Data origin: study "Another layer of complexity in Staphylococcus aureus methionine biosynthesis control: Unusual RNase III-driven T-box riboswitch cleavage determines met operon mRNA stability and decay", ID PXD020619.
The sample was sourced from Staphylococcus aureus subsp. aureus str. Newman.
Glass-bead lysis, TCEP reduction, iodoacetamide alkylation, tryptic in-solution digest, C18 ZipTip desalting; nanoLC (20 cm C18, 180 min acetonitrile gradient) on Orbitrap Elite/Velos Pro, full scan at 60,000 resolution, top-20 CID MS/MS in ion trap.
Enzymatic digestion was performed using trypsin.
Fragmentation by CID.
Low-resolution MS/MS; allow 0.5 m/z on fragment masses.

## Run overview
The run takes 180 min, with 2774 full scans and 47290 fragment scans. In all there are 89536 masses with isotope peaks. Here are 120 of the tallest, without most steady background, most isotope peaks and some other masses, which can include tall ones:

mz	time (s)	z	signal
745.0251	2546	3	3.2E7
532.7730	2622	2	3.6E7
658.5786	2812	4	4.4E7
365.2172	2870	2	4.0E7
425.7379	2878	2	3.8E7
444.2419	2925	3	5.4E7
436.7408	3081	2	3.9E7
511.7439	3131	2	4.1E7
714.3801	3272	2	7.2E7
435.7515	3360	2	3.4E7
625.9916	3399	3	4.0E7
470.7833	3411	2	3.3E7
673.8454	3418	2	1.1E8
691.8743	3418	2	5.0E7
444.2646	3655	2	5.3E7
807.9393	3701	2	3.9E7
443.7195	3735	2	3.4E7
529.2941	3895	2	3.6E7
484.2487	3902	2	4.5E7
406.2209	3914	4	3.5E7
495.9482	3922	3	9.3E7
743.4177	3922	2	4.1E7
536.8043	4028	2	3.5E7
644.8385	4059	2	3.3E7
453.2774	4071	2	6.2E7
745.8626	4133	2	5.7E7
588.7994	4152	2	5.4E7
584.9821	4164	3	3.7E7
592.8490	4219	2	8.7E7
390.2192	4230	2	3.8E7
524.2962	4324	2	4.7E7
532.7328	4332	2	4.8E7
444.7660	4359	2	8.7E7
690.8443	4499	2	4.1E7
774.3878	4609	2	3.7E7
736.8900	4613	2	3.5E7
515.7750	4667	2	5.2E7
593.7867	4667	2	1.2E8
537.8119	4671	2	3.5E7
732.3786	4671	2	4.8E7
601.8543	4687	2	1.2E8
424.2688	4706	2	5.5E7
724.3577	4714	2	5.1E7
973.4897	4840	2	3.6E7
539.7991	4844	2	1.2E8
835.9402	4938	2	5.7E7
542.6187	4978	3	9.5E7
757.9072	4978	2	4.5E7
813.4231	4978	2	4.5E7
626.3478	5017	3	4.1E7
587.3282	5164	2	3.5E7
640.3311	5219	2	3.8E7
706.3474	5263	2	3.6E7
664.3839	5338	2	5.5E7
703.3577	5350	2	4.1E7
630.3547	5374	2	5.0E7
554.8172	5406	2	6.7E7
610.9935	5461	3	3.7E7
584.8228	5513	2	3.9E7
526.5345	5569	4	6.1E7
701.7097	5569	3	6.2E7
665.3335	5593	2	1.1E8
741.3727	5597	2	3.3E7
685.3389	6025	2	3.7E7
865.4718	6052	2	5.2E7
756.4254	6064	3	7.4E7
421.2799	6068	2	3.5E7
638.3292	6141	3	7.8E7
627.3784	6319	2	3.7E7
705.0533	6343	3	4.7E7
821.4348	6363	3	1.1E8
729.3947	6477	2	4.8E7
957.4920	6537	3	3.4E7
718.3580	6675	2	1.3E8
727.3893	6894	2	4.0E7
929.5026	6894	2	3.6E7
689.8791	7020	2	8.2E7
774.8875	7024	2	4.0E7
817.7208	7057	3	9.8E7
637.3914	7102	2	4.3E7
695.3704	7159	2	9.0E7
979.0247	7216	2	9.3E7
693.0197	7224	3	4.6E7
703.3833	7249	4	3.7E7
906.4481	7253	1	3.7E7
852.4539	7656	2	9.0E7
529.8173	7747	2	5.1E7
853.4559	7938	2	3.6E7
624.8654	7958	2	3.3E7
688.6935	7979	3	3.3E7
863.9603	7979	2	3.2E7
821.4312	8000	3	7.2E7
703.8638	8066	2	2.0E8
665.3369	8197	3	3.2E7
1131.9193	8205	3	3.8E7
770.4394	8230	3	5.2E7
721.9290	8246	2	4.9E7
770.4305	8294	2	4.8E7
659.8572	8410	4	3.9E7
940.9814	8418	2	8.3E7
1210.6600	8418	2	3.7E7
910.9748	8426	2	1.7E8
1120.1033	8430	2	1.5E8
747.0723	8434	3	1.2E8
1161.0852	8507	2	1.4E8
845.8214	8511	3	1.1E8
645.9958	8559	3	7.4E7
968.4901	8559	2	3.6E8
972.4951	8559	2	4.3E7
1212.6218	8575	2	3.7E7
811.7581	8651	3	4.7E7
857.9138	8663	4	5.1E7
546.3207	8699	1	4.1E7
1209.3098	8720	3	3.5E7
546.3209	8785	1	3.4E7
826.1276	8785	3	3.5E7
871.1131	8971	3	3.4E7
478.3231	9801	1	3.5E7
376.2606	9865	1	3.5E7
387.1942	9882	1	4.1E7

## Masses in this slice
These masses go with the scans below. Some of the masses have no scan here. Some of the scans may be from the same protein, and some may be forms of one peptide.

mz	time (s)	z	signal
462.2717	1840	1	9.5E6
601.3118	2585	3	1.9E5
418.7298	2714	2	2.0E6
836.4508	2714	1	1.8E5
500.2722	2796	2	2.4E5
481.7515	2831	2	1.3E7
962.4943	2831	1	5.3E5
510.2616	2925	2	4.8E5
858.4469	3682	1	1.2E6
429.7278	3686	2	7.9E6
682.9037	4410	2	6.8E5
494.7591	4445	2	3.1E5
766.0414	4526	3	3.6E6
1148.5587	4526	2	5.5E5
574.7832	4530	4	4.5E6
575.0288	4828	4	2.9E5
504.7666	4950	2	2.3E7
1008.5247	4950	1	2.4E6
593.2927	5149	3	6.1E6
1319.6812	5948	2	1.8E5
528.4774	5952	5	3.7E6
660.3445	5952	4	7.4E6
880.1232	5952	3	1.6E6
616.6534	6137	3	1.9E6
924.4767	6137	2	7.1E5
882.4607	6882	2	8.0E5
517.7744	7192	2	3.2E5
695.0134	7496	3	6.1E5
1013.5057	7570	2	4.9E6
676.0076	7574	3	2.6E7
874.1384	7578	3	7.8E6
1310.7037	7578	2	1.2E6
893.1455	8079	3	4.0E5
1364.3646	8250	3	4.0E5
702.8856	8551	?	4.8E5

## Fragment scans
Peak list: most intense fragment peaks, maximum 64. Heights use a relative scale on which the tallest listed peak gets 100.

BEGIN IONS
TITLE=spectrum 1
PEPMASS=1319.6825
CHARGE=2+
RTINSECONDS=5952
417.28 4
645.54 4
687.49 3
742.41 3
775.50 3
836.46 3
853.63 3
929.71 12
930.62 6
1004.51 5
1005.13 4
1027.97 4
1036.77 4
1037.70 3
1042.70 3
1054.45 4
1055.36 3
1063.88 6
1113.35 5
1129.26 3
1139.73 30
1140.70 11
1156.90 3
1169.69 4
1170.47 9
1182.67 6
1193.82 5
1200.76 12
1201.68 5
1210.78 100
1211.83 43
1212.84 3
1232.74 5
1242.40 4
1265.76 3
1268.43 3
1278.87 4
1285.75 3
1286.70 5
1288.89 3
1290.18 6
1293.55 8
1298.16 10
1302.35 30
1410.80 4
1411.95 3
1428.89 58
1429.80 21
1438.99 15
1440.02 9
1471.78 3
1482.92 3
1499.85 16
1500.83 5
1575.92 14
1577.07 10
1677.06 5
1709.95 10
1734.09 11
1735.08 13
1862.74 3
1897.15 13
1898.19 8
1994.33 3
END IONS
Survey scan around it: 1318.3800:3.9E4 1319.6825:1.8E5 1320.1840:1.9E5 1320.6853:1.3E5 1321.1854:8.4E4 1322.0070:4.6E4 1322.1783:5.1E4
Interpretation: WNIVTQYGTHIDAPIHFVENKR
Assignment confidence: confident, 99%
Other contenders: none
Fragment ions: {"y3": 417.28, "y5": 645.54, "b6": 742.41, "y6-NH3": 775.50, "y7": 929.71, "y7 isotope": 930.62, "y8": 1042.70, "y19^2+": 1113.35, "y9": 1139.73, "y9 isotope": 1140.70, "y20^2+": 1169.69, "b10-H2O": 1182.67, "y10-NH3": 1193.82, "b10": 1200.76, "b10 isotope": 1201.68, "y10": 1210.78, "y10 isotope": 1211.83, "b21^2+": 1232.74, "a11": 1285.75, "b12-H2O": 1410.80, "b12": 1428.89, "b12 isotope": 1429.80, "y12": 1438.99, "y12 isotope": 1440.02, "b13-NH3": 1482.92, "b13": 1499.85, "b13 isotope": 1500.83, "y13": 1575.92, "y13 isotope": 1577.07, "y14": 1677.06, "b15": 1709.95, "y15": 1734.09, "y15 isotope": 1735.08, "y16": 1897.15, "y16 isotope": 1898.19}

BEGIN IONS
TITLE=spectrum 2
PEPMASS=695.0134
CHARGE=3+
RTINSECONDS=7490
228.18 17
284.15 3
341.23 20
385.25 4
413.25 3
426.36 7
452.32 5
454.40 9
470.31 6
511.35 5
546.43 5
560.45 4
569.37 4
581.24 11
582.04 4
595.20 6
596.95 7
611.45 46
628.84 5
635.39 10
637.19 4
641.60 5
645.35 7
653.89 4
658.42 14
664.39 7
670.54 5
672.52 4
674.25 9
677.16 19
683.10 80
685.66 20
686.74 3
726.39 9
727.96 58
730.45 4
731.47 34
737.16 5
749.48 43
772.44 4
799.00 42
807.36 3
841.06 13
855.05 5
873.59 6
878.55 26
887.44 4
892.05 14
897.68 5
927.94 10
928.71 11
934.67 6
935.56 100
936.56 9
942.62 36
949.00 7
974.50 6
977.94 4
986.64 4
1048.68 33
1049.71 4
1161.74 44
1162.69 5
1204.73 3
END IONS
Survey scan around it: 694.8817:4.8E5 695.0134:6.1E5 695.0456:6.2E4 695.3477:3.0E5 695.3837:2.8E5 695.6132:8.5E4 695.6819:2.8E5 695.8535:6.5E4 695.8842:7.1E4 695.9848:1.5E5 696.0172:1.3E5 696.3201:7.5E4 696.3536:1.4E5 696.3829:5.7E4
Interpretation: QATWVDLTH[+57.0215]TFDPEIPR
Assignment confidence: leaning, 70%
Other contenders: none
Fragment ions: {"b3-NH3": 284.15, "y3": 385.25, "y5": 611.45, "y10^2+": 635.39, "y6": 726.39, "b12-H2O^2+": 727.96, "y12^2+": 749.48, "y13^2+": 799.00, "b14-H2O^2+": 841.06, "y7": 873.59, "y14^2+": 892.05, "y15^2+": 942.62, "y8": 974.50, "y16^2+": 977.94}

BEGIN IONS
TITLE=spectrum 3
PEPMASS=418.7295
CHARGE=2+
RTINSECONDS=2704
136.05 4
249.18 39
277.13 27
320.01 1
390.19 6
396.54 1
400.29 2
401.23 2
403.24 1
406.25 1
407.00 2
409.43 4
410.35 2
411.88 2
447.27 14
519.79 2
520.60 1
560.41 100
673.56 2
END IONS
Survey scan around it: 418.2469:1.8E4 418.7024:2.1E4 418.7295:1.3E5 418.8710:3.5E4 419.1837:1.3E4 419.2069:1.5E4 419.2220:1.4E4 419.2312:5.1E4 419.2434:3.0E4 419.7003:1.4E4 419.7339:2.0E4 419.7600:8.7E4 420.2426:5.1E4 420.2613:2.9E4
Interpretation: YILGQDK
Assignment confidence: confident, 99%
Other contenders: none
Fragment ions: {"a2": 249.18, "b2": 277.13, "y4 or b4": 447.27, "y5": 560.41}

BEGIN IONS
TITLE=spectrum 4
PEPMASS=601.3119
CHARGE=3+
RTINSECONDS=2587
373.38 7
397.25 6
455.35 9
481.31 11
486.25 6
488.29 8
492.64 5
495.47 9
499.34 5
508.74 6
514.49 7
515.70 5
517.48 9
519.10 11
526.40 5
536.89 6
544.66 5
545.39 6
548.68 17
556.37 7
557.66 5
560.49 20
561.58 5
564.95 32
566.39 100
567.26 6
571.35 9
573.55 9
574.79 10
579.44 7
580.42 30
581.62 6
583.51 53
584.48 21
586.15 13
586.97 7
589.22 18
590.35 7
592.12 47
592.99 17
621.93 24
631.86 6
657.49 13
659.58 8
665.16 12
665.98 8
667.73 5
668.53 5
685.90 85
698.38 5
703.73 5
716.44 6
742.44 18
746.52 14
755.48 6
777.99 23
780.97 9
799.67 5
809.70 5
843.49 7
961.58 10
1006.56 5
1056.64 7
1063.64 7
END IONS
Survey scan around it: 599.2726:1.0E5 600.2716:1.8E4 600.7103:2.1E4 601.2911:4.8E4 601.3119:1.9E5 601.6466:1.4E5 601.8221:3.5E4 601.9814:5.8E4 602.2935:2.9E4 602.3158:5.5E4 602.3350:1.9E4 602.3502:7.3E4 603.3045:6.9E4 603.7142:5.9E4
Interpretation: DAPGFPVRAFAIKPSND
Assignment confidence: doubtful, 25%
Other contenders: none
Fragment ions: {"b5": 488.29, "b15^3+": 519.10, "b11^2+": 564.95, "b12^2+": 621.93, "b13^2+": 685.90, "b15^2+": 777.99}

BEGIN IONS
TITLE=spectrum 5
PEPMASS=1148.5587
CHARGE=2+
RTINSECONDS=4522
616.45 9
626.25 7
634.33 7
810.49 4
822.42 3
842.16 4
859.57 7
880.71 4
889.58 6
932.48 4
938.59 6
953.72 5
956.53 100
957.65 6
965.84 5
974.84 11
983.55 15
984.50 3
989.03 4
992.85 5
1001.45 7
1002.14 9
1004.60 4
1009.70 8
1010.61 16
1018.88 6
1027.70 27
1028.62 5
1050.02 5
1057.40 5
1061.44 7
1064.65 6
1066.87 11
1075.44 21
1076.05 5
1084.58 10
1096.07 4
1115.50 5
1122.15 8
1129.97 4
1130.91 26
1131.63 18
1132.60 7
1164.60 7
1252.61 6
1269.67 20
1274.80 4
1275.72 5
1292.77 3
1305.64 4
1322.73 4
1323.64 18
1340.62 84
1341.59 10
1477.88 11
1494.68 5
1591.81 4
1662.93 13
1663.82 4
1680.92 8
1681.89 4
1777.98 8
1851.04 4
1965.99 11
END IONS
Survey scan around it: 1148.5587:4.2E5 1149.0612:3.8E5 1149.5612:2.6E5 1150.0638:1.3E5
Interpretation: FENKDANGQQHAPGWGLDALK
Assignment confidence: confident, 99%
Other contenders: none
Fragment ions: {"y6": 616.45, "b5": 634.33, "y8": 859.57, "y17^2+": 889.58, "y9-H2O": 938.59, "y18^2+": 953.72, "y9": 956.53, "y9 isotope": 957.65, "b18^2+": 983.55, "b9": 1004.60, "y10-H2O": 1009.70, "y10-NH3 or y19^2+": 1010.61, "y10": 1027.70, "y10 isotope": 1028.62, "y20^2+ or b20^2+": 1075.44, "b10-NH3": 1115.50, "b10": 1132.60, "y11": 1164.60, "b11-NH3": 1252.61, "b11": 1269.67, "y12-H2O": 1274.80, "y12-NH3": 1275.72, "y12": 1292.77, "b12-H2O": 1322.73, "b12-NH3": 1323.64, "b12": 1340.62, "b12 isotope": 1341.59, "y14": 1477.88, "b14": 1494.68, "y15": 1591.81, "y16": 1662.93, "b15": 1680.92, "b15 isotope": 1681.89, "y17": 1777.98, "b17": 1851.04, "b18": 1965.99}

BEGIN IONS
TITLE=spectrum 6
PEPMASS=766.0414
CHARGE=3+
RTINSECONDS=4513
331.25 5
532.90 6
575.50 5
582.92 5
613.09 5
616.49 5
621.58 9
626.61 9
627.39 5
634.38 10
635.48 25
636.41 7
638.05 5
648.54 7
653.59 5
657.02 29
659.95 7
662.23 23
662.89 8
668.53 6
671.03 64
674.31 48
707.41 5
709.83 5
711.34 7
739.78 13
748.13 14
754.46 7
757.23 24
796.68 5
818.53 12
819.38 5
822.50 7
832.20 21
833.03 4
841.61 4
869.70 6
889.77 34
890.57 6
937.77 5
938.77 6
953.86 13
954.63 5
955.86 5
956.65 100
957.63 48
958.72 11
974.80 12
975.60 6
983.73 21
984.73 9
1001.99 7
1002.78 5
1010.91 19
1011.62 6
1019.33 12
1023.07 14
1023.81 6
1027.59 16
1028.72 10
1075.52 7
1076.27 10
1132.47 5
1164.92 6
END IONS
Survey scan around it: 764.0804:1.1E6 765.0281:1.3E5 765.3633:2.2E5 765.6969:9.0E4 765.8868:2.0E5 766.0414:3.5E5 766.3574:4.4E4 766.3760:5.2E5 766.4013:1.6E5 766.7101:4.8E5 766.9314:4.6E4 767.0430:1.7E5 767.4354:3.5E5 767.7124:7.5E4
Same neutral mass as scan 5, in a different charge state and at about the same time. Recurring here: that scan's b5, b10, b18^2+, y9, y10, y17^2+ and y18^2+.
Interpretation: FENKDANGQQHAPGWGLDALK
Assignment confidence: confident, 99%
Other contenders: none
Fragment ions: {"y3": 331.25, "y11^2+": 582.92, "b11-H2O^2+": 626.61, "b5": 634.38, "b11^2+": 635.48, "b12^2+": 671.03, "y19^3+": 674.31, "y14^2+": 739.78, "b14^2+": 748.13, "y15^2+": 796.68, "y16^2+ or b15-H2O^2+": 832.20, "b16^2+": 869.70, "y17^2+": 889.77, "y18^2+": 953.86, "y9": 956.65, "y9 isotope": 957.63, "b18-H2O^2+": 974.80, "b18^2+": 983.73, "y19^2+": 1010.91, "b19^2+": 1019.33, "y10": 1027.59, "y10 isotope": 1028.72, "b10": 1132.47}

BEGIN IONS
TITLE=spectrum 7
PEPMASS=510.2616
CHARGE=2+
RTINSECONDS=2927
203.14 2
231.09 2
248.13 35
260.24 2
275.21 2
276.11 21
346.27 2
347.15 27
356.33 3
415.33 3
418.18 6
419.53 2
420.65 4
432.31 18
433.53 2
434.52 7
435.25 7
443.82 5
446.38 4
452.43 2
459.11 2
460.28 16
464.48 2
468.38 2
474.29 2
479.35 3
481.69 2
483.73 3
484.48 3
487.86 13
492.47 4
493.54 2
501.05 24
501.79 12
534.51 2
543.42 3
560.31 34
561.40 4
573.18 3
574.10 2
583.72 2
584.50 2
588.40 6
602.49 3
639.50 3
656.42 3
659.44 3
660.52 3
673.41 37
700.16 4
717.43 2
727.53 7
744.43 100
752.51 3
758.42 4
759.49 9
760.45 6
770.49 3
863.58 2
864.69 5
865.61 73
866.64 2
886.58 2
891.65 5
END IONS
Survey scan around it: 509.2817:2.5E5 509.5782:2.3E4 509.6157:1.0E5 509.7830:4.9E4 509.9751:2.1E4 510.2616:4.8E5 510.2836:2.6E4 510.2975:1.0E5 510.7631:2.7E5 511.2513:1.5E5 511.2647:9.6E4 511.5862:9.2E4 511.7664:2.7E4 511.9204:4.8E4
Interpretation: [+57.0215]-AFAIKPSND
Assignment confidence: leaning, 80%
Other contenders: none
Fragment ions: {"y2 or a2": 248.13, "b2": 276.11, "b3": 347.15, "y4": 432.31, "b4": 460.28, "precursor-H2O^2+": 501.05, "y5": 560.31, "y5 isotope": 561.40, "b5": 588.40, "y6-NH3": 656.42, "y6": 673.41, "y7": 744.43, "b8": 886.58}

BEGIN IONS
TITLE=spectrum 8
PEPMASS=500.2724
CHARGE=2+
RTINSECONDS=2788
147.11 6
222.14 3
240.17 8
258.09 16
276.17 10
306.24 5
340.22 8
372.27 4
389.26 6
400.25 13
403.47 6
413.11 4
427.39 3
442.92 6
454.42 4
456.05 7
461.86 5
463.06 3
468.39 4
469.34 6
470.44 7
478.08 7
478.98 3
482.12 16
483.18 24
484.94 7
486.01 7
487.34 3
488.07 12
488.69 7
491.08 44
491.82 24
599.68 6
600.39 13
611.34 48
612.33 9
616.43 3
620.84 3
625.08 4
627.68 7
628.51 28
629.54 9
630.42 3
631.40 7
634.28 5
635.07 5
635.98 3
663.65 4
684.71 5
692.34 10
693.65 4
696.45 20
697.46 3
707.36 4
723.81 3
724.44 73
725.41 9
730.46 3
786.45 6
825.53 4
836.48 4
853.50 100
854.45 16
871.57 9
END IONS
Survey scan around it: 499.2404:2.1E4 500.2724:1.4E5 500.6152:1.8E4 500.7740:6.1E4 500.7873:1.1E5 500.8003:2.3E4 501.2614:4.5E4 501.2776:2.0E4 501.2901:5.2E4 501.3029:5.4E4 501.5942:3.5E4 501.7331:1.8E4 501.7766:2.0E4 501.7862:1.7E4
Interpretation: [+57.0215]-RWPNIEK
Assignment confidence: fairly confident, 85%
Other contenders: none
Fragment ions: {"y1": 147.11, "y2-H2O": 258.09, "y2": 276.17, "y3": 389.26, "b2": 400.25, "a3": 469.34, "precursor-H2O^2+": 491.08, "y5": 600.39, "b4": 611.34, "b4 isotope": 612.33, "a5": 696.45, "b5-NH3": 707.36, "b5": 724.44, "b5 isotope": 725.41, "y6": 786.45, "b6-NH3": 836.48, "b6": 853.50, "b6 isotope": 854.45}

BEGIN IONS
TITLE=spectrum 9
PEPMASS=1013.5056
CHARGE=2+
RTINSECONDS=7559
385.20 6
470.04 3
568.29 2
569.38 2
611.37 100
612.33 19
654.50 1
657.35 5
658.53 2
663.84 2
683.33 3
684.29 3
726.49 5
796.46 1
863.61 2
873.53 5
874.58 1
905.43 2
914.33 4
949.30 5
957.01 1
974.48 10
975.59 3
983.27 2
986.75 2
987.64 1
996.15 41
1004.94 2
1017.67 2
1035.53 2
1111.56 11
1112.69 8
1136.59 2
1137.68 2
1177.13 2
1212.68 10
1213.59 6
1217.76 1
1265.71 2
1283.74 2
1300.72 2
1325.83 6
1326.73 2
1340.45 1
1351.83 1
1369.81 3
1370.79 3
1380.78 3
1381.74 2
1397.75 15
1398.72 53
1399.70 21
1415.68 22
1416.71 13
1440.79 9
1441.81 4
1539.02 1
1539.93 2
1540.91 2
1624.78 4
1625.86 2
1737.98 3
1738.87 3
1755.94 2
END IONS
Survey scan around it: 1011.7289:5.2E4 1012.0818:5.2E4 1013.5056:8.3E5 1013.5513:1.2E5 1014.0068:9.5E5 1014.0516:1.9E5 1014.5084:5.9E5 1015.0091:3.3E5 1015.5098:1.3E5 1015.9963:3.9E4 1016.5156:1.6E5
Interpretation: QATWVDLTHTFDPEIPR
Assignment confidence: confident, 99%
Other contenders: none
Fragment ions: {"y3": 385.20, "b5-H2O": 568.29, "y5": 611.37, "y5 isotope": 612.33, "b6-H2O": 683.33, "y6": 726.49, "b7-H2O": 796.46, "y14^2+": 863.61, "y7": 873.53, "y7 isotope": 874.58, "y8": 974.48, "y8 isotope": 975.59, "b9-NH3": 1035.53, "y9": 1111.56, "y9 isotope": 1112.69, "b10-NH3": 1136.59, "b10-NH3 isotope": 1137.68, "y10": 1212.68, "y10 isotope": 1213.59, "b11-NH3": 1283.74, "b11": 1300.72, "y11": 1325.83, "y11 isotope": 1326.73, "b12-H2O": 1397.75, "b12-NH3": 1398.72, "b12-NH3 isotope": 1399.70, "b12": 1415.68, "b12 isotope": 1416.71, "y12": 1440.79, "y12 isotope": 1441.81, "b14-NH3": 1624.78, "b14-NH3 isotope": 1625.86, "b15-NH3": 1737.98, "b15-NH3 isotope": 1738.87}

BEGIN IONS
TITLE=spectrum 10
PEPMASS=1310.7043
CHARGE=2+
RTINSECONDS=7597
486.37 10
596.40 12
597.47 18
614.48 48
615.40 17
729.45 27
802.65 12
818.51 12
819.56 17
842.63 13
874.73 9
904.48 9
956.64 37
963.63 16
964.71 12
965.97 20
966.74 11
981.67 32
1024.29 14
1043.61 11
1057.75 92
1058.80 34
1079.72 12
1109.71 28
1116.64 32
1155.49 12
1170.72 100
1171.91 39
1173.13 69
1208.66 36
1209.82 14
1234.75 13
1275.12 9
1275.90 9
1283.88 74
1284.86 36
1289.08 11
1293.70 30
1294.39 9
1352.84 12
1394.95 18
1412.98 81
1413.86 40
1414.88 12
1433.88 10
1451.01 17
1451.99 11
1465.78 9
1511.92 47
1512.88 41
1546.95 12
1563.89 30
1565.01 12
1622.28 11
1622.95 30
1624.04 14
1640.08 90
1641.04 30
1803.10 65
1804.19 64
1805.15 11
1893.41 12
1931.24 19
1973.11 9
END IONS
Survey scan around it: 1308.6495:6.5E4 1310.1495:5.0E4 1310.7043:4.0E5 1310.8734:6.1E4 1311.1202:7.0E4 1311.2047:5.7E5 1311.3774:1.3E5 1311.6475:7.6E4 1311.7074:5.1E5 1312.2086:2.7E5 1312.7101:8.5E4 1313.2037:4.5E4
Interpretation: YILGQDKYQVELLTNLDQLPTR
Assignment confidence: confident, 99%
Other contenders: none
Fragment ions: {"y4": 486.37, "y5-H2O": 596.40, "y5-NH3": 597.47, "y5": 614.48, "y5 isotope": 615.40, "y6": 729.45, "b7": 818.51, "y7": 842.63, "y8": 956.64, "b8-H2O": 963.63, "b8-H2O isotope": 964.71, "b8": 981.67, "y9": 1057.75, "y9 isotope": 1058.80, "b9": 1109.71, "y10": 1170.72, "y10 isotope": 1171.91, "y20^2+ or b20^2+": 1173.13, "b10": 1208.66, "b10 isotope": 1209.82, "y11": 1283.88, "y11 isotope": 1284.86, "y12-H2O": 1394.95, "y12": 1412.98, "y12 isotope": 1413.86, "b12-NH3": 1433.88, "b12": 1451.01, "b12 isotope": 1451.99, "y13": 1511.92, "y13 isotope": 1512.88, "b13-NH3": 1546.95, "b13": 1563.89, "b13 isotope": 1565.01, "y14-NH3": 1622.95, "y14-NH3 isotope": 1624.04, "y14": 1640.08, "y14 isotope": 1641.04, "y15": 1803.10, "y15 isotope": 1804.19, "y16": 1931.24}

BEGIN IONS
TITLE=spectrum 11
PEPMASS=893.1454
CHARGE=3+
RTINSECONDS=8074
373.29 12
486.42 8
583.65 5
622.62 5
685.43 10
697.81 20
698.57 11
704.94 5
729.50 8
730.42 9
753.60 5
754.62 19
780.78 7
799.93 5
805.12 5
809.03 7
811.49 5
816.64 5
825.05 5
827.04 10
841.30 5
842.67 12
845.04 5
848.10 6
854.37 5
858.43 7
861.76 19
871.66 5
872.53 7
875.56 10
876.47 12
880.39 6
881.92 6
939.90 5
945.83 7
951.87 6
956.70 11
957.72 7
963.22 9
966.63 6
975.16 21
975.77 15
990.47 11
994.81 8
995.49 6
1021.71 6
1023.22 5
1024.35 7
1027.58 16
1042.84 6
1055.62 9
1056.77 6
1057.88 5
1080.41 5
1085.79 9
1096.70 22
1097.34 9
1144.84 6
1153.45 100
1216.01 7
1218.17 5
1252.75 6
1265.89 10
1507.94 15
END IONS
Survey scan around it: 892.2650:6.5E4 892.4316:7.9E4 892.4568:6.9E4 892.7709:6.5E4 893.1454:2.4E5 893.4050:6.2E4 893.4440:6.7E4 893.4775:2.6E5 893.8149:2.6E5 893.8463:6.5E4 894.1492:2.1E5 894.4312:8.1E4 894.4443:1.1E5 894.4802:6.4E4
Against scan 10, the neutral mass is about 57.02 Da heavier. Recurring here: that scan's y4, y6, y7 and y8. Moved by the same mass: scan 10's b7 to 875.56, b12 to 1507.94.
Interpretation: [+57.0215]-YILGQDKYQVELLTNLDQLPTR
Assignment confidence: leaning, 70%
Other contenders: none
Fragment ions: {"y3": 373.29, "y4": 486.42, "y6": 729.50, "b6-NH3": 730.42, "b12^2+": 754.62, "y7": 842.67, "b14^2+": 861.76, "b7": 875.56, "y8": 956.70, "y8 isotope": 957.72, "b16^2+": 975.16, "b8-NH3": 1021.71, "b18^2+": 1096.70, "b19^2+": 1153.45, "b10 or y11-H2O": 1265.89, "b12": 1507.94}

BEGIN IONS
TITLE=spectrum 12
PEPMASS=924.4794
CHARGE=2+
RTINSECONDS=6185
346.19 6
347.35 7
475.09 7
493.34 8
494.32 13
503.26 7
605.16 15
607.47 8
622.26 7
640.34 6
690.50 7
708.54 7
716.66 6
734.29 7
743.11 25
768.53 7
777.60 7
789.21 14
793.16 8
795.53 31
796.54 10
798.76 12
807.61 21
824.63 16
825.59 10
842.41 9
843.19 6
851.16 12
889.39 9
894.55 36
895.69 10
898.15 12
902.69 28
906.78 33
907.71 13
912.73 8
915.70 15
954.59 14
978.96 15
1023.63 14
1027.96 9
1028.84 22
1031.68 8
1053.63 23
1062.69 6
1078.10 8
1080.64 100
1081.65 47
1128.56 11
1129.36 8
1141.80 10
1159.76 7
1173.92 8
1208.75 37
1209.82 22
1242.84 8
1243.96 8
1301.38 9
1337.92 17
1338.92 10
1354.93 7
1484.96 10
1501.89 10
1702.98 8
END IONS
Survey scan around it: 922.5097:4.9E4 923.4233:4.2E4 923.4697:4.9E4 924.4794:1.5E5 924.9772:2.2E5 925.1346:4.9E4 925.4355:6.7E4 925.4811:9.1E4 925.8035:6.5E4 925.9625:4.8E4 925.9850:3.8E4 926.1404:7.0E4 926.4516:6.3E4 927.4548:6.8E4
Interpretation: FSEFEKGEVSTLFTVK
Assignment confidence: confident, 99%
Other contenders: none
Fragment ions: {"b3-H2O": 346.19, "y3": 347.35, "b4-H2O": 493.34, "y4": 494.32, "y9-H2O^2+": 503.26, "y11^2+": 605.16, "y5": 607.47, "b5-H2O": 622.26, "b5": 640.34, "y6-H2O": 690.50, "y6": 708.54, "y13^2+": 743.11, "b6": 768.53, "y7-H2O": 777.60, "y7": 795.53, "y7 isotope": 796.54, "y14^2+": 807.61, "y15^2+": 851.16, "y8": 894.55, "y8 isotope": 895.69, "precursor-H2O^2+": 915.70, "b8": 954.59, "y9": 1023.63, "b9": 1053.63, "y10-H2O": 1062.69, "y10": 1080.64, "y10 isotope": 1081.65, "y11": 1208.75, "y11 isotope": 1209.82, "y12": 1337.92, "y12 isotope": 1338.92, "y13": 1484.96, "b13": 1501.89}

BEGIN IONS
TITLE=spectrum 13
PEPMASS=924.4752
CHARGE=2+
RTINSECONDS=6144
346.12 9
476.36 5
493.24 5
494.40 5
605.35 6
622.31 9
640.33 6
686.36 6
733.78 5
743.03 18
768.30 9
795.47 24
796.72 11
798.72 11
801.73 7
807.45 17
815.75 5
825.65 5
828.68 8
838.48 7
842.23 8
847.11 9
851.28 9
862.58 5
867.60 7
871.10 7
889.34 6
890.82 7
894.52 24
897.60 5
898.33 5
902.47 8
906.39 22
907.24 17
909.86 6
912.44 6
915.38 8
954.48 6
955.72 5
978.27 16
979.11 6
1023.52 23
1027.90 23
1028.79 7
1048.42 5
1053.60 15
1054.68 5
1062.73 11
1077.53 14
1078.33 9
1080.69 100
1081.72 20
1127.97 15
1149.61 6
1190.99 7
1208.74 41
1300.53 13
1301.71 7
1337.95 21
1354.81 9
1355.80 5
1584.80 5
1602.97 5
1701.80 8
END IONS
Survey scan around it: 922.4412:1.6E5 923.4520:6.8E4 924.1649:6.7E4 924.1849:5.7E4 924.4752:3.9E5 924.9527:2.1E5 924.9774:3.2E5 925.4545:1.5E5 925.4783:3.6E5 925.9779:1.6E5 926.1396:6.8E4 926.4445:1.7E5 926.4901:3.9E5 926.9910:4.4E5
The same precursor as scan 12. The peaks in common include scan 12's y7, y8, y9, y10, y11, y12, y13^2+ and y15^2+.
Interpretation: FSEFEKGEVSTLFTVK
Assignment confidence: confident, 99%
Other contenders: none
Fragment ions: {"b3-H2O": 346.12, "y4-H2O": 476.36, "b4-H2O": 493.24, "y4": 494.40, "b5-H2O": 622.31, "b5": 640.33, "y13^2+": 743.03, "b6": 768.30, "y7": 795.47, "y14-H2O^2+": 798.72, "b7-H2O or y14^2+": 807.45, "b7": 825.65, "y15^2+": 851.28, "y8": 894.52, "b8": 954.48, "y9": 1023.52, "b9": 1053.60, "b9 isotope": 1054.68, "y10-H2O": 1062.73, "y10": 1080.69, "y10 isotope": 1081.72, "y11": 1208.74, "y12": 1337.95, "b12": 1354.81, "b12 isotope": 1355.80, "b14-H2O": 1584.80, "b14": 1602.97, "b15": 1701.80}

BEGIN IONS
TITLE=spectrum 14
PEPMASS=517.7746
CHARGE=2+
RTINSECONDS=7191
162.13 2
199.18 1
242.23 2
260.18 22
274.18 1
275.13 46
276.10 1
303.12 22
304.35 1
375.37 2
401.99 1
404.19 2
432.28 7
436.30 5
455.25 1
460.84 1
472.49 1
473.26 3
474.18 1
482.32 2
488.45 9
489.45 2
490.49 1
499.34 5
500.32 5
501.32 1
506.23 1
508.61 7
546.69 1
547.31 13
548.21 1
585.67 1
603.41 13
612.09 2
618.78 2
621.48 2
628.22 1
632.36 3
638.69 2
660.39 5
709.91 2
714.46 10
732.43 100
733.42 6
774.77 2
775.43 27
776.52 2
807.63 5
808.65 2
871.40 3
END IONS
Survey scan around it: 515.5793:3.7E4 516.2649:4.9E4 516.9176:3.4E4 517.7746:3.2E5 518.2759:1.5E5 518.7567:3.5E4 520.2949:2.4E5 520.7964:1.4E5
Interpretation: not identified

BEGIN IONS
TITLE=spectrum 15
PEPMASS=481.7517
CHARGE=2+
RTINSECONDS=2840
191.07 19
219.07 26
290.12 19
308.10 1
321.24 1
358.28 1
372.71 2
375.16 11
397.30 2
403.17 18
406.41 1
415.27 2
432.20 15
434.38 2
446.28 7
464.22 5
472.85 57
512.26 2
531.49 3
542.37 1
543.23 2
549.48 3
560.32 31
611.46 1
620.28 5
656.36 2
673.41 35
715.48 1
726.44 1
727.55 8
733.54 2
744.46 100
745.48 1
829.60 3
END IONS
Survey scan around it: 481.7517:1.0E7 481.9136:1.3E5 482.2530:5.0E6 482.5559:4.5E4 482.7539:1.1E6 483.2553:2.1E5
Interpretation: AFAIKPSND
Assignment confidence: confident, 99%
Other contenders: none
Fragment ions: {"a2": 191.07, "b2": 219.07, "b3": 290.12, "y7^2+": 372.71, "a4": 375.16, "b4": 403.17, "y4": 432.20, "y8^2+": 446.28, "precursor-H2O^2+": 472.85, "b5": 531.49, "y5": 560.32, "y6": 673.41, "y7-NH3": 727.55, "y7": 744.46, "y7 isotope": 745.48, "b8": 829.60}

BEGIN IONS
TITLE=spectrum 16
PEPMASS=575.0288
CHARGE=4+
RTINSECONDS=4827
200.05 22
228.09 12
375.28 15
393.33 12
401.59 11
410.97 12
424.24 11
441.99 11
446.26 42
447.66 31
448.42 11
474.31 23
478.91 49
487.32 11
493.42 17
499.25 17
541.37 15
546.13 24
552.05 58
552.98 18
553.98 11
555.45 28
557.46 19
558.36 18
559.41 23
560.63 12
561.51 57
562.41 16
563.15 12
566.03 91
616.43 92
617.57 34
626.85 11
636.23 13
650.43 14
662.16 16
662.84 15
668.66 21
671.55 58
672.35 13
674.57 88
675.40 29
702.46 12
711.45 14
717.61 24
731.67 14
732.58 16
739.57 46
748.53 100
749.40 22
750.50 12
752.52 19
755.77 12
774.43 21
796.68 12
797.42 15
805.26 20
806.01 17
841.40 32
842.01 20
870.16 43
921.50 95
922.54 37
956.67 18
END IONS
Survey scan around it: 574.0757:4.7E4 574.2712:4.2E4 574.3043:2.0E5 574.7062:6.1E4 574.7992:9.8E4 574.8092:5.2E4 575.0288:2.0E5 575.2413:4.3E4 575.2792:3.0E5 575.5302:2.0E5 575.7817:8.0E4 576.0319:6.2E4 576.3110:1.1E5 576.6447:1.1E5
Against scan 6, the neutral mass is about 0.98 Da heavier. Recurring here: that scan's b14^2+, b16^2+, y9, y14^2+ and y19^3+.
Interpretation: FENKDAN[+0.9840]GQQHAPGWGLDALK
Assignment confidence: leaning, 65%
Other contenders: FEN[+0.9840]KDANGQQHAPGWGLDALK (doubtful, 15%); FENKDANGQQ[+0.9840]HAPGWGLDALK (doubtful, 5%); FENKDANGQ[+0.9840]QHAPGWGLDALK (doubtful, 5%)
The peaks do not settle the modification site.
Fragment ions (best match): {"b7^2+": 410.97, "y4": 446.26, "y9^2+": 478.91, "y5-H2O": 541.37, "y5": 559.41, "b15^3+": 561.51, "y6": 616.43, "y6 isotope": 617.57, "b12^2+": 671.55, "y19^3+": 674.57, "y14^2+": 739.57, "b14^2+": 748.53, "b15^2+": 841.40, "b16^2+": 870.16, "y9": 956.67}

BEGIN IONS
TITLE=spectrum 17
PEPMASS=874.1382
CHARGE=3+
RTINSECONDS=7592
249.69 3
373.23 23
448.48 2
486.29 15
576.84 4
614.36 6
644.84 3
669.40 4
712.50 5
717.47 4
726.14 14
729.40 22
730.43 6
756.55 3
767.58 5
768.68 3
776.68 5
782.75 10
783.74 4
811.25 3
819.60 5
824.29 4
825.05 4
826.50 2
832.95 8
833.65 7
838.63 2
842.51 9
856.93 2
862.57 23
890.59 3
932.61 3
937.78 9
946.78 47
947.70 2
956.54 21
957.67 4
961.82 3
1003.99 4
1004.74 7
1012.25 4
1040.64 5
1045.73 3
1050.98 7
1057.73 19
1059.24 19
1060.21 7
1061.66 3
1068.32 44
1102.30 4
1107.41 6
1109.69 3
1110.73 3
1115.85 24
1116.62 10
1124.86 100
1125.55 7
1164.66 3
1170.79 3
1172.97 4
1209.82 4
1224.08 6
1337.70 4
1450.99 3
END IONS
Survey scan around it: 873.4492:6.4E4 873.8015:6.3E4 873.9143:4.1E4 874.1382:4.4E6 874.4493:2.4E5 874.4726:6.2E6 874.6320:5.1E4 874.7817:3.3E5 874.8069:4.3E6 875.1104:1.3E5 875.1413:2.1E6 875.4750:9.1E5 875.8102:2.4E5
The same neutral mass as scan 10, at another charge and at about the same time. The peaks in common include scan 10's b9, y4, y5, y6, y7, y8, y9 and y10.
Interpretation: YILGQDKYQVELLTNLDQLPTR
Assignment confidence: confident, 99%
Other contenders: none
Fragment ions: {"y3": 373.23, "y4": 486.29, "y5": 614.36, "b11^2+": 669.40, "b12^2+": 726.14, "y6": 729.40, "y6 isotope": 730.43, "y13^2+": 756.55, "b14^2+": 832.95, "y7": 842.51, "b16-H2O^2+": 937.78, "b16^2+": 946.78, "y8": 956.54, "y8 isotope": 957.67, "b17^2+": 1003.99, "y9-NH3": 1040.64, "y9": 1057.73, "b18-H2O^2+": 1059.24, "b18^2+": 1068.32, "b9": 1109.69, "b19-H2O^2+ or y19^2+": 1115.85, "b19^2+": 1124.86, "y10": 1170.79, "b11": 1337.70}

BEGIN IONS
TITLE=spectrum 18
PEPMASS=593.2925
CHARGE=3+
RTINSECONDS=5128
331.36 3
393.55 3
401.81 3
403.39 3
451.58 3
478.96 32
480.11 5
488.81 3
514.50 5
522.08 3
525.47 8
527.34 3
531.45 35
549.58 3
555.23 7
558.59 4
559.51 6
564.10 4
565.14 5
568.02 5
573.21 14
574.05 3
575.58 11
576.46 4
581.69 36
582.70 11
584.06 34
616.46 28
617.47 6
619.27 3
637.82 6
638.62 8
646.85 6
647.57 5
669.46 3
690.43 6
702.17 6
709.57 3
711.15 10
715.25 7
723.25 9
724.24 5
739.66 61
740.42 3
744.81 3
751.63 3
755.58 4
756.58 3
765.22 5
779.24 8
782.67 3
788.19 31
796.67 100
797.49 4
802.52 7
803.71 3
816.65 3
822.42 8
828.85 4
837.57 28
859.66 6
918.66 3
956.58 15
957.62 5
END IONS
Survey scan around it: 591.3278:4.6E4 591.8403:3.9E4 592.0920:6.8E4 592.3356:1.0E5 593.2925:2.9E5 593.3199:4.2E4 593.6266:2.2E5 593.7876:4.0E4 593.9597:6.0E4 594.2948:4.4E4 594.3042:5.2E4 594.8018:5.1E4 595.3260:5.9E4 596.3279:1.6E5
Against scan 6, the neutral mass is about 518.25 Da lighter. Shared peaks include scan 6's y3, y9, y14^2+ and y15^2+. Moved by the same mass, divided by the ion's charge: scan 6's b14^2+ to 488.81 (b10^2+ here).
Interpretation: DANGQQHAPGWGLDALK
Assignment confidence: confident, 99%
Other contenders: none
Fragment ions: {"y3": 331.36, "y9^2+": 478.96, "b10^2+": 488.81, "y15-H2O^3+": 525.47, "y15^3+": 531.45, "y5": 559.51, "b11^2+": 581.69, "y6": 616.46, "y6 isotope": 617.47, "y13^2+": 711.15, "y14^2+": 739.66, "y15^2+": 796.67, "y7": 802.52, "y7 isotope": 803.71, "b8": 822.42, "y9": 956.58, "y9 isotope": 957.62}

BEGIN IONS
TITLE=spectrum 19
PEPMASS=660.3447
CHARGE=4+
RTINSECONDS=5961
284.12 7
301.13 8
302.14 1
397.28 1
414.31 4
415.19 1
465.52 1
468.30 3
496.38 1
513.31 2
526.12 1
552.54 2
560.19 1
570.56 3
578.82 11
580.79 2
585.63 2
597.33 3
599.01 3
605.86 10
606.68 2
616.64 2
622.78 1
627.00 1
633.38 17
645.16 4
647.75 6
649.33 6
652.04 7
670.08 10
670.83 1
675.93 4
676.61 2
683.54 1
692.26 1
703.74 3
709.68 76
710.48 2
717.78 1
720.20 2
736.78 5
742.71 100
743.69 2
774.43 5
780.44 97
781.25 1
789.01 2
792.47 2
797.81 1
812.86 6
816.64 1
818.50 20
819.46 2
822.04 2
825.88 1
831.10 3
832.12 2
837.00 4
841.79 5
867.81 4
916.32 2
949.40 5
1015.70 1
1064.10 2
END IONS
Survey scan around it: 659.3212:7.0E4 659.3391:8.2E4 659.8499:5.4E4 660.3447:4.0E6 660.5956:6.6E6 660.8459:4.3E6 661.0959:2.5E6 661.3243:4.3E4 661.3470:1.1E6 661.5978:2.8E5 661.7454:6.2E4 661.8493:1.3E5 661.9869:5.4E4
Interpretation: WNIVTQYGTHIDAPIHFVENKR
Assignment confidence: confident, 99%
Other contenders: none
Fragment ions: {"b2-NH3": 284.12, "b2": 301.13, "b3": 414.31, "b3 isotope": 415.19, "y9^2+": 570.56, "y15^3+": 578.82, "b5-NH3": 597.33, "y10^2+": 605.86, "y16^3+": 633.38, "y17-H2O^3+ or y17-NH3^3+": 670.08, "y18^3+": 709.68, "y12^2+": 720.20, "y19^3+": 742.71, "y20^3+": 780.44, "y21^3+": 818.50}

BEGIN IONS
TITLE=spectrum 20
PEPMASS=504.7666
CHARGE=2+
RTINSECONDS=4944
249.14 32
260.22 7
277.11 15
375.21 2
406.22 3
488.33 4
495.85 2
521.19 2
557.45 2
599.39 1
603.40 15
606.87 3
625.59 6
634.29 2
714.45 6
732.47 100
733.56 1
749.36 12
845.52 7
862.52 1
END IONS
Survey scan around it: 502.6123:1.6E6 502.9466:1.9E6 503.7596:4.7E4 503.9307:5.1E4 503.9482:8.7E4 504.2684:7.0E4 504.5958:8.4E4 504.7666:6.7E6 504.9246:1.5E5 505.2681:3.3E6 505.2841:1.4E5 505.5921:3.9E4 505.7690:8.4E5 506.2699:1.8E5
Interpretation: YLEDIDLK
Assignment confidence: confident, 99%
Other contenders: none
Fragment ions: {"a2": 249.14, "y2": 260.22, "b2": 277.11, "y3": 375.21, "b3": 406.22, "y4": 488.33, "precursor-H2O^2+": 495.85, "b4": 521.19, "y5": 603.40, "b5": 634.29, "y6-H2O": 714.45, "y6": 732.47, "y6 isotope": 733.56, "b6": 749.36, "y7": 845.52, "b7": 862.52}

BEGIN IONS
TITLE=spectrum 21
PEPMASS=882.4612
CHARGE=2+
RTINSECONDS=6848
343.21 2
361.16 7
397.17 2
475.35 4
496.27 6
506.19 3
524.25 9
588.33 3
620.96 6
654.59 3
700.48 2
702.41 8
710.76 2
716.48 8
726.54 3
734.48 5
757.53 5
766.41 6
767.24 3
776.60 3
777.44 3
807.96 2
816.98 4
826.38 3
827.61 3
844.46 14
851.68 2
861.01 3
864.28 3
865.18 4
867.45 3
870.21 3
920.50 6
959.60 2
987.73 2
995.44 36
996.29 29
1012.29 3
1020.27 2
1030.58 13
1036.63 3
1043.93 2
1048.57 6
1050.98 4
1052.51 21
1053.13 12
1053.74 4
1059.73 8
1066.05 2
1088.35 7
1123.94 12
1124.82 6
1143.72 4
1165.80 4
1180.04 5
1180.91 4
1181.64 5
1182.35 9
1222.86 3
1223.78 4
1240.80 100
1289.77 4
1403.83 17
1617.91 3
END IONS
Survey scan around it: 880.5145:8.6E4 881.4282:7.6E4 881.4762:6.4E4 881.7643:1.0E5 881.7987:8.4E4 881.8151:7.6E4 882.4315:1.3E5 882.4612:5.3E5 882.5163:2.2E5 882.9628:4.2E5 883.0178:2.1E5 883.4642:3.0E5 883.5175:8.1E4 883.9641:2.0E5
Interpretation: MTQYPLWQQLNTLK
Assignment confidence: confident, 99%
Other contenders: none
Fragment ions: {"b3-H2O": 343.21, "b3": 361.16, "y4": 475.35, "a4": 496.27, "b4-H2O": 506.19, "b4": 524.25, "y5": 588.33, "y10^2+": 620.96, "y11^2+": 702.41, "b6": 734.48, "y13^2+": 816.98, "y7-NH3": 827.61, "y7": 844.46, "b7": 920.50, "y8": 1030.58, "b8": 1048.57, "y9": 1143.72, "y10-NH3": 1223.78, "y10": 1240.80, "b10": 1289.77, "y11": 1403.83, "b13": 1617.91}

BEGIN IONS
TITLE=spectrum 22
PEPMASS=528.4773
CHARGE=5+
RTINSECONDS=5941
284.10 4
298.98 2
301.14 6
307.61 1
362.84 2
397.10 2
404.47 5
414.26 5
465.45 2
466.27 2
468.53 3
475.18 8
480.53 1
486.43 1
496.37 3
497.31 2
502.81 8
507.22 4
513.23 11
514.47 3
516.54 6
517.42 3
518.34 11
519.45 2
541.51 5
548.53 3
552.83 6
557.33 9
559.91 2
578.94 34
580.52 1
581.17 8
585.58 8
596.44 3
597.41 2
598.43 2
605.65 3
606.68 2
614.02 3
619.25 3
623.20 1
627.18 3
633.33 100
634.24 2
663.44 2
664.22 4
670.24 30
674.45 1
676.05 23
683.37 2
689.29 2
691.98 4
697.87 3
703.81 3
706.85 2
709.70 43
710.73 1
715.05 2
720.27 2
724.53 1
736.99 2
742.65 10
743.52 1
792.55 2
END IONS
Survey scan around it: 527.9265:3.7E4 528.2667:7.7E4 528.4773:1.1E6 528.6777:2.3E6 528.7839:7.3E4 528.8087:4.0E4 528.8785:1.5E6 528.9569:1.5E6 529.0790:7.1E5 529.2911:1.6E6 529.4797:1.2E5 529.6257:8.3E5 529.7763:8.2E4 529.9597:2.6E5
Same neutral mass as scan 19, at another charge and at about the same time. The peaks in common include that scan's b2, b3, y15^3+, y16^3+ and y18^3+.
Interpretation: WNIVTQYGTHIDAPIHFVENKR
Assignment confidence: confident, 99%
Other contenders: none
Fragment ions: {"b2": 301.14, "b3": 414.26, "b4": 513.23, "y15^3+": 578.94, "y16^3+": 633.33, "y11^2+": 663.44, "y17^3+": 676.05, "y18^3+": 709.70, "y19^3+ or b6": 742.65}

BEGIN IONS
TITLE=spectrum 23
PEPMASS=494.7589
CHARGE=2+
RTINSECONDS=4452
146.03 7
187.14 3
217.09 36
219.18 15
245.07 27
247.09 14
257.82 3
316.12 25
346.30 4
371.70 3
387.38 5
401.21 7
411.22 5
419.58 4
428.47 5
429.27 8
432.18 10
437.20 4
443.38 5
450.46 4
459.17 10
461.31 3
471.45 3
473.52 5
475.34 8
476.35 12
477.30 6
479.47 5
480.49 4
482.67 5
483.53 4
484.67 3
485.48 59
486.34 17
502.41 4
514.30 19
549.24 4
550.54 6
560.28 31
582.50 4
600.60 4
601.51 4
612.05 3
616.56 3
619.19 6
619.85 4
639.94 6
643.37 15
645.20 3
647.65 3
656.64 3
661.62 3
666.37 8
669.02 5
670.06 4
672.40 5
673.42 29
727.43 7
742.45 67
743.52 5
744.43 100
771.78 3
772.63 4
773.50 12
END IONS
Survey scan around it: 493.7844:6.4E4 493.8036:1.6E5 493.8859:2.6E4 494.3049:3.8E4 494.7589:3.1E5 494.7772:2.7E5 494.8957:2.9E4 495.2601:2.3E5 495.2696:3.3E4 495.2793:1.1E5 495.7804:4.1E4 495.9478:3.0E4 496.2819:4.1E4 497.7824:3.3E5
Interpretation: [+26.0157]-AFAIKPSND
Assignment confidence: tentative, 45%
Other contenders: none
Fragment ions: {"a2": 217.09, "b2": 245.07, "b3": 316.12, "b4-H2O": 411.22, "b4": 429.27, "y4": 432.18, "precursor-H2O^2+": 485.48, "y5": 560.28, "y6": 673.42, "y7": 744.43}

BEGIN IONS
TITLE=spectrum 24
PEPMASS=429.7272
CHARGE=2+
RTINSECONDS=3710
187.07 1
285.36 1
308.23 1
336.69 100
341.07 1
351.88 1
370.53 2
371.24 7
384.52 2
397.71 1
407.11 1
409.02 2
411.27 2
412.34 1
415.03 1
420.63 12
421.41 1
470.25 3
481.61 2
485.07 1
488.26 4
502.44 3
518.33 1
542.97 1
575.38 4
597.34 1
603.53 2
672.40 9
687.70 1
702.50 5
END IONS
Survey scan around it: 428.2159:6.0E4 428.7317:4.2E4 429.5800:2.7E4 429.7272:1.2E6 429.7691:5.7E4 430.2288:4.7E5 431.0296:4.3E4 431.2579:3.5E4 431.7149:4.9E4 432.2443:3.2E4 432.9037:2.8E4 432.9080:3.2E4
Interpretation: DAPGFPVR
Assignment confidence: confident, 99%
Other contenders: none
Fragment ions: {"y6^2+": 336.69, "y3": 371.24, "precursor-H2O^2+": 420.63, "b5-H2O": 470.25, "b5": 488.26, "y5": 575.38, "y6": 672.40}

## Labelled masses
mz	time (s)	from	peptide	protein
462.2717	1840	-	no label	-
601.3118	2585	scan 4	DAPGFPVRAFAIKPSND (only a guess)	Uncharacterized protein (A0A0H3K6W6), if the peptide is right
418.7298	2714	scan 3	YILGQDK	Uncharacterized protein (A0A0H3K6W6)
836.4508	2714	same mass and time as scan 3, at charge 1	YILGQDK	Uncharacterized protein (A0A0H3K6W6)
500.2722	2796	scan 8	[+57.0215]-RWPNIEK	Uncharacterized protein (A0A0H3K6W6)
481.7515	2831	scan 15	AFAIKPSND	Uncharacterized protein (A0A0H3K6W6)
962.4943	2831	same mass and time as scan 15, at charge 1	AFAIKPSND	Uncharacterized protein (A0A0H3K6W6)
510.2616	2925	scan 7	[+57.0215]-AFAIKPSND (uncertain)	Uncharacterized protein (A0A0H3K6W6), if the peptide is right
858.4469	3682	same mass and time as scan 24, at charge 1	DAPGFPVR	Uncharacterized protein (A0A0H3K6W6)
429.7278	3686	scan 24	DAPGFPVR	Uncharacterized protein (A0A0H3K6W6)
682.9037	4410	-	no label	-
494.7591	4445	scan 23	[+26.0157]-AFAIKPSND (only a guess)	Uncharacterized protein (A0A0H3K6W6), if the peptide is right
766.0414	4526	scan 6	FENKDANGQQHAPGWGLDALK	Uncharacterized protein (A0A0H3K6W6)
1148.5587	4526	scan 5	FENKDANGQQHAPGWGLDALK	Uncharacterized protein (A0A0H3K6W6)
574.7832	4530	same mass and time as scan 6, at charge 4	FENKDANGQQHAPGWGLDALK	Uncharacterized protein (A0A0H3K6W6)
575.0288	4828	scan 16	FENKDAN[+0.9840]GQQHAPGWGLDALK (site uncertain)	Uncharacterized protein (A0A0H3K6W6)
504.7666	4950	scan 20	YLEDIDLK	Uncharacterized protein (A0A0H3K6W6)
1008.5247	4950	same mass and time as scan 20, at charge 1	YLEDIDLK	Uncharacterized protein (A0A0H3K6W6)
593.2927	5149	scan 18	DANGQQHAPGWGLDALK	Uncharacterized protein (A0A0H3K6W6)
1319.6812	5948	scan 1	WNIVTQYGTHIDAPIHFVENKR	Uncharacterized protein (A0A0H3K6W6)
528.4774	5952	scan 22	WNIVTQYGTHIDAPIHFVENKR	Uncharacterized protein (A0A0H3K6W6)
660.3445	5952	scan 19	WNIVTQYGTHIDAPIHFVENKR	Uncharacterized protein (A0A0H3K6W6)
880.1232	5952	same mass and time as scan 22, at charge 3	WNIVTQYGTHIDAPIHFVENKR	Uncharacterized protein (A0A0H3K6W6)
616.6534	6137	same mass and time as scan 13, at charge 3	FSEFEKGEVSTLFTVK	Uncharacterized protein (A0A0H3K6W6)
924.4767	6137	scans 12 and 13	FSEFEKGEVSTLFTVK	Uncharacterized protein (A0A0H3K6W6)
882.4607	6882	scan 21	MTQYPLWQQLNTLK	Uncharacterized protein (A0A0H3K6W6)
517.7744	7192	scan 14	no label	-
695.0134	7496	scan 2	QATWVDLTH[+57.0215]TFDPEIPR (uncertain)	Uncharacterized protein (A0A0H3K6W6), if the peptide is right
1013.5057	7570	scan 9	QATWVDLTHTFDPEIPR	Uncharacterized protein (A0A0H3K6W6)
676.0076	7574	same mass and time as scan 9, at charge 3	QATWVDLTHTFDPEIPR	Uncharacterized protein (A0A0H3K6W6)
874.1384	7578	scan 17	YILGQDKYQVELLTNLDQLPTR	Uncharacterized protein (A0A0H3K6W6)
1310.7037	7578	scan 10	YILGQDKYQVELLTNLDQLPTR	Uncharacterized protein (A0A0H3K6W6)
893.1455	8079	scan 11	[+57.0215]-YILGQDKYQVELLTNLDQLPTR (uncertain)	Uncharacterized protein (A0A0H3K6W6), if the peptide is right
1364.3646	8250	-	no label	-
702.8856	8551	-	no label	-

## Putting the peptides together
- Scans 1, 3, 5, 6, 8, 9, 10, 12, 13, 15, 16, 17, 18, 19, 20, 21, 22 and 24: 12 peptides of Uncharacterized protein (NWMN_0347, A0A0H3K6W6). These scans cover residues 1-47, 56-85, 138-165, 200-221 and 234-250 of its 250 residues. Scans 2, 4, 7, 11 and 23 may belong here too.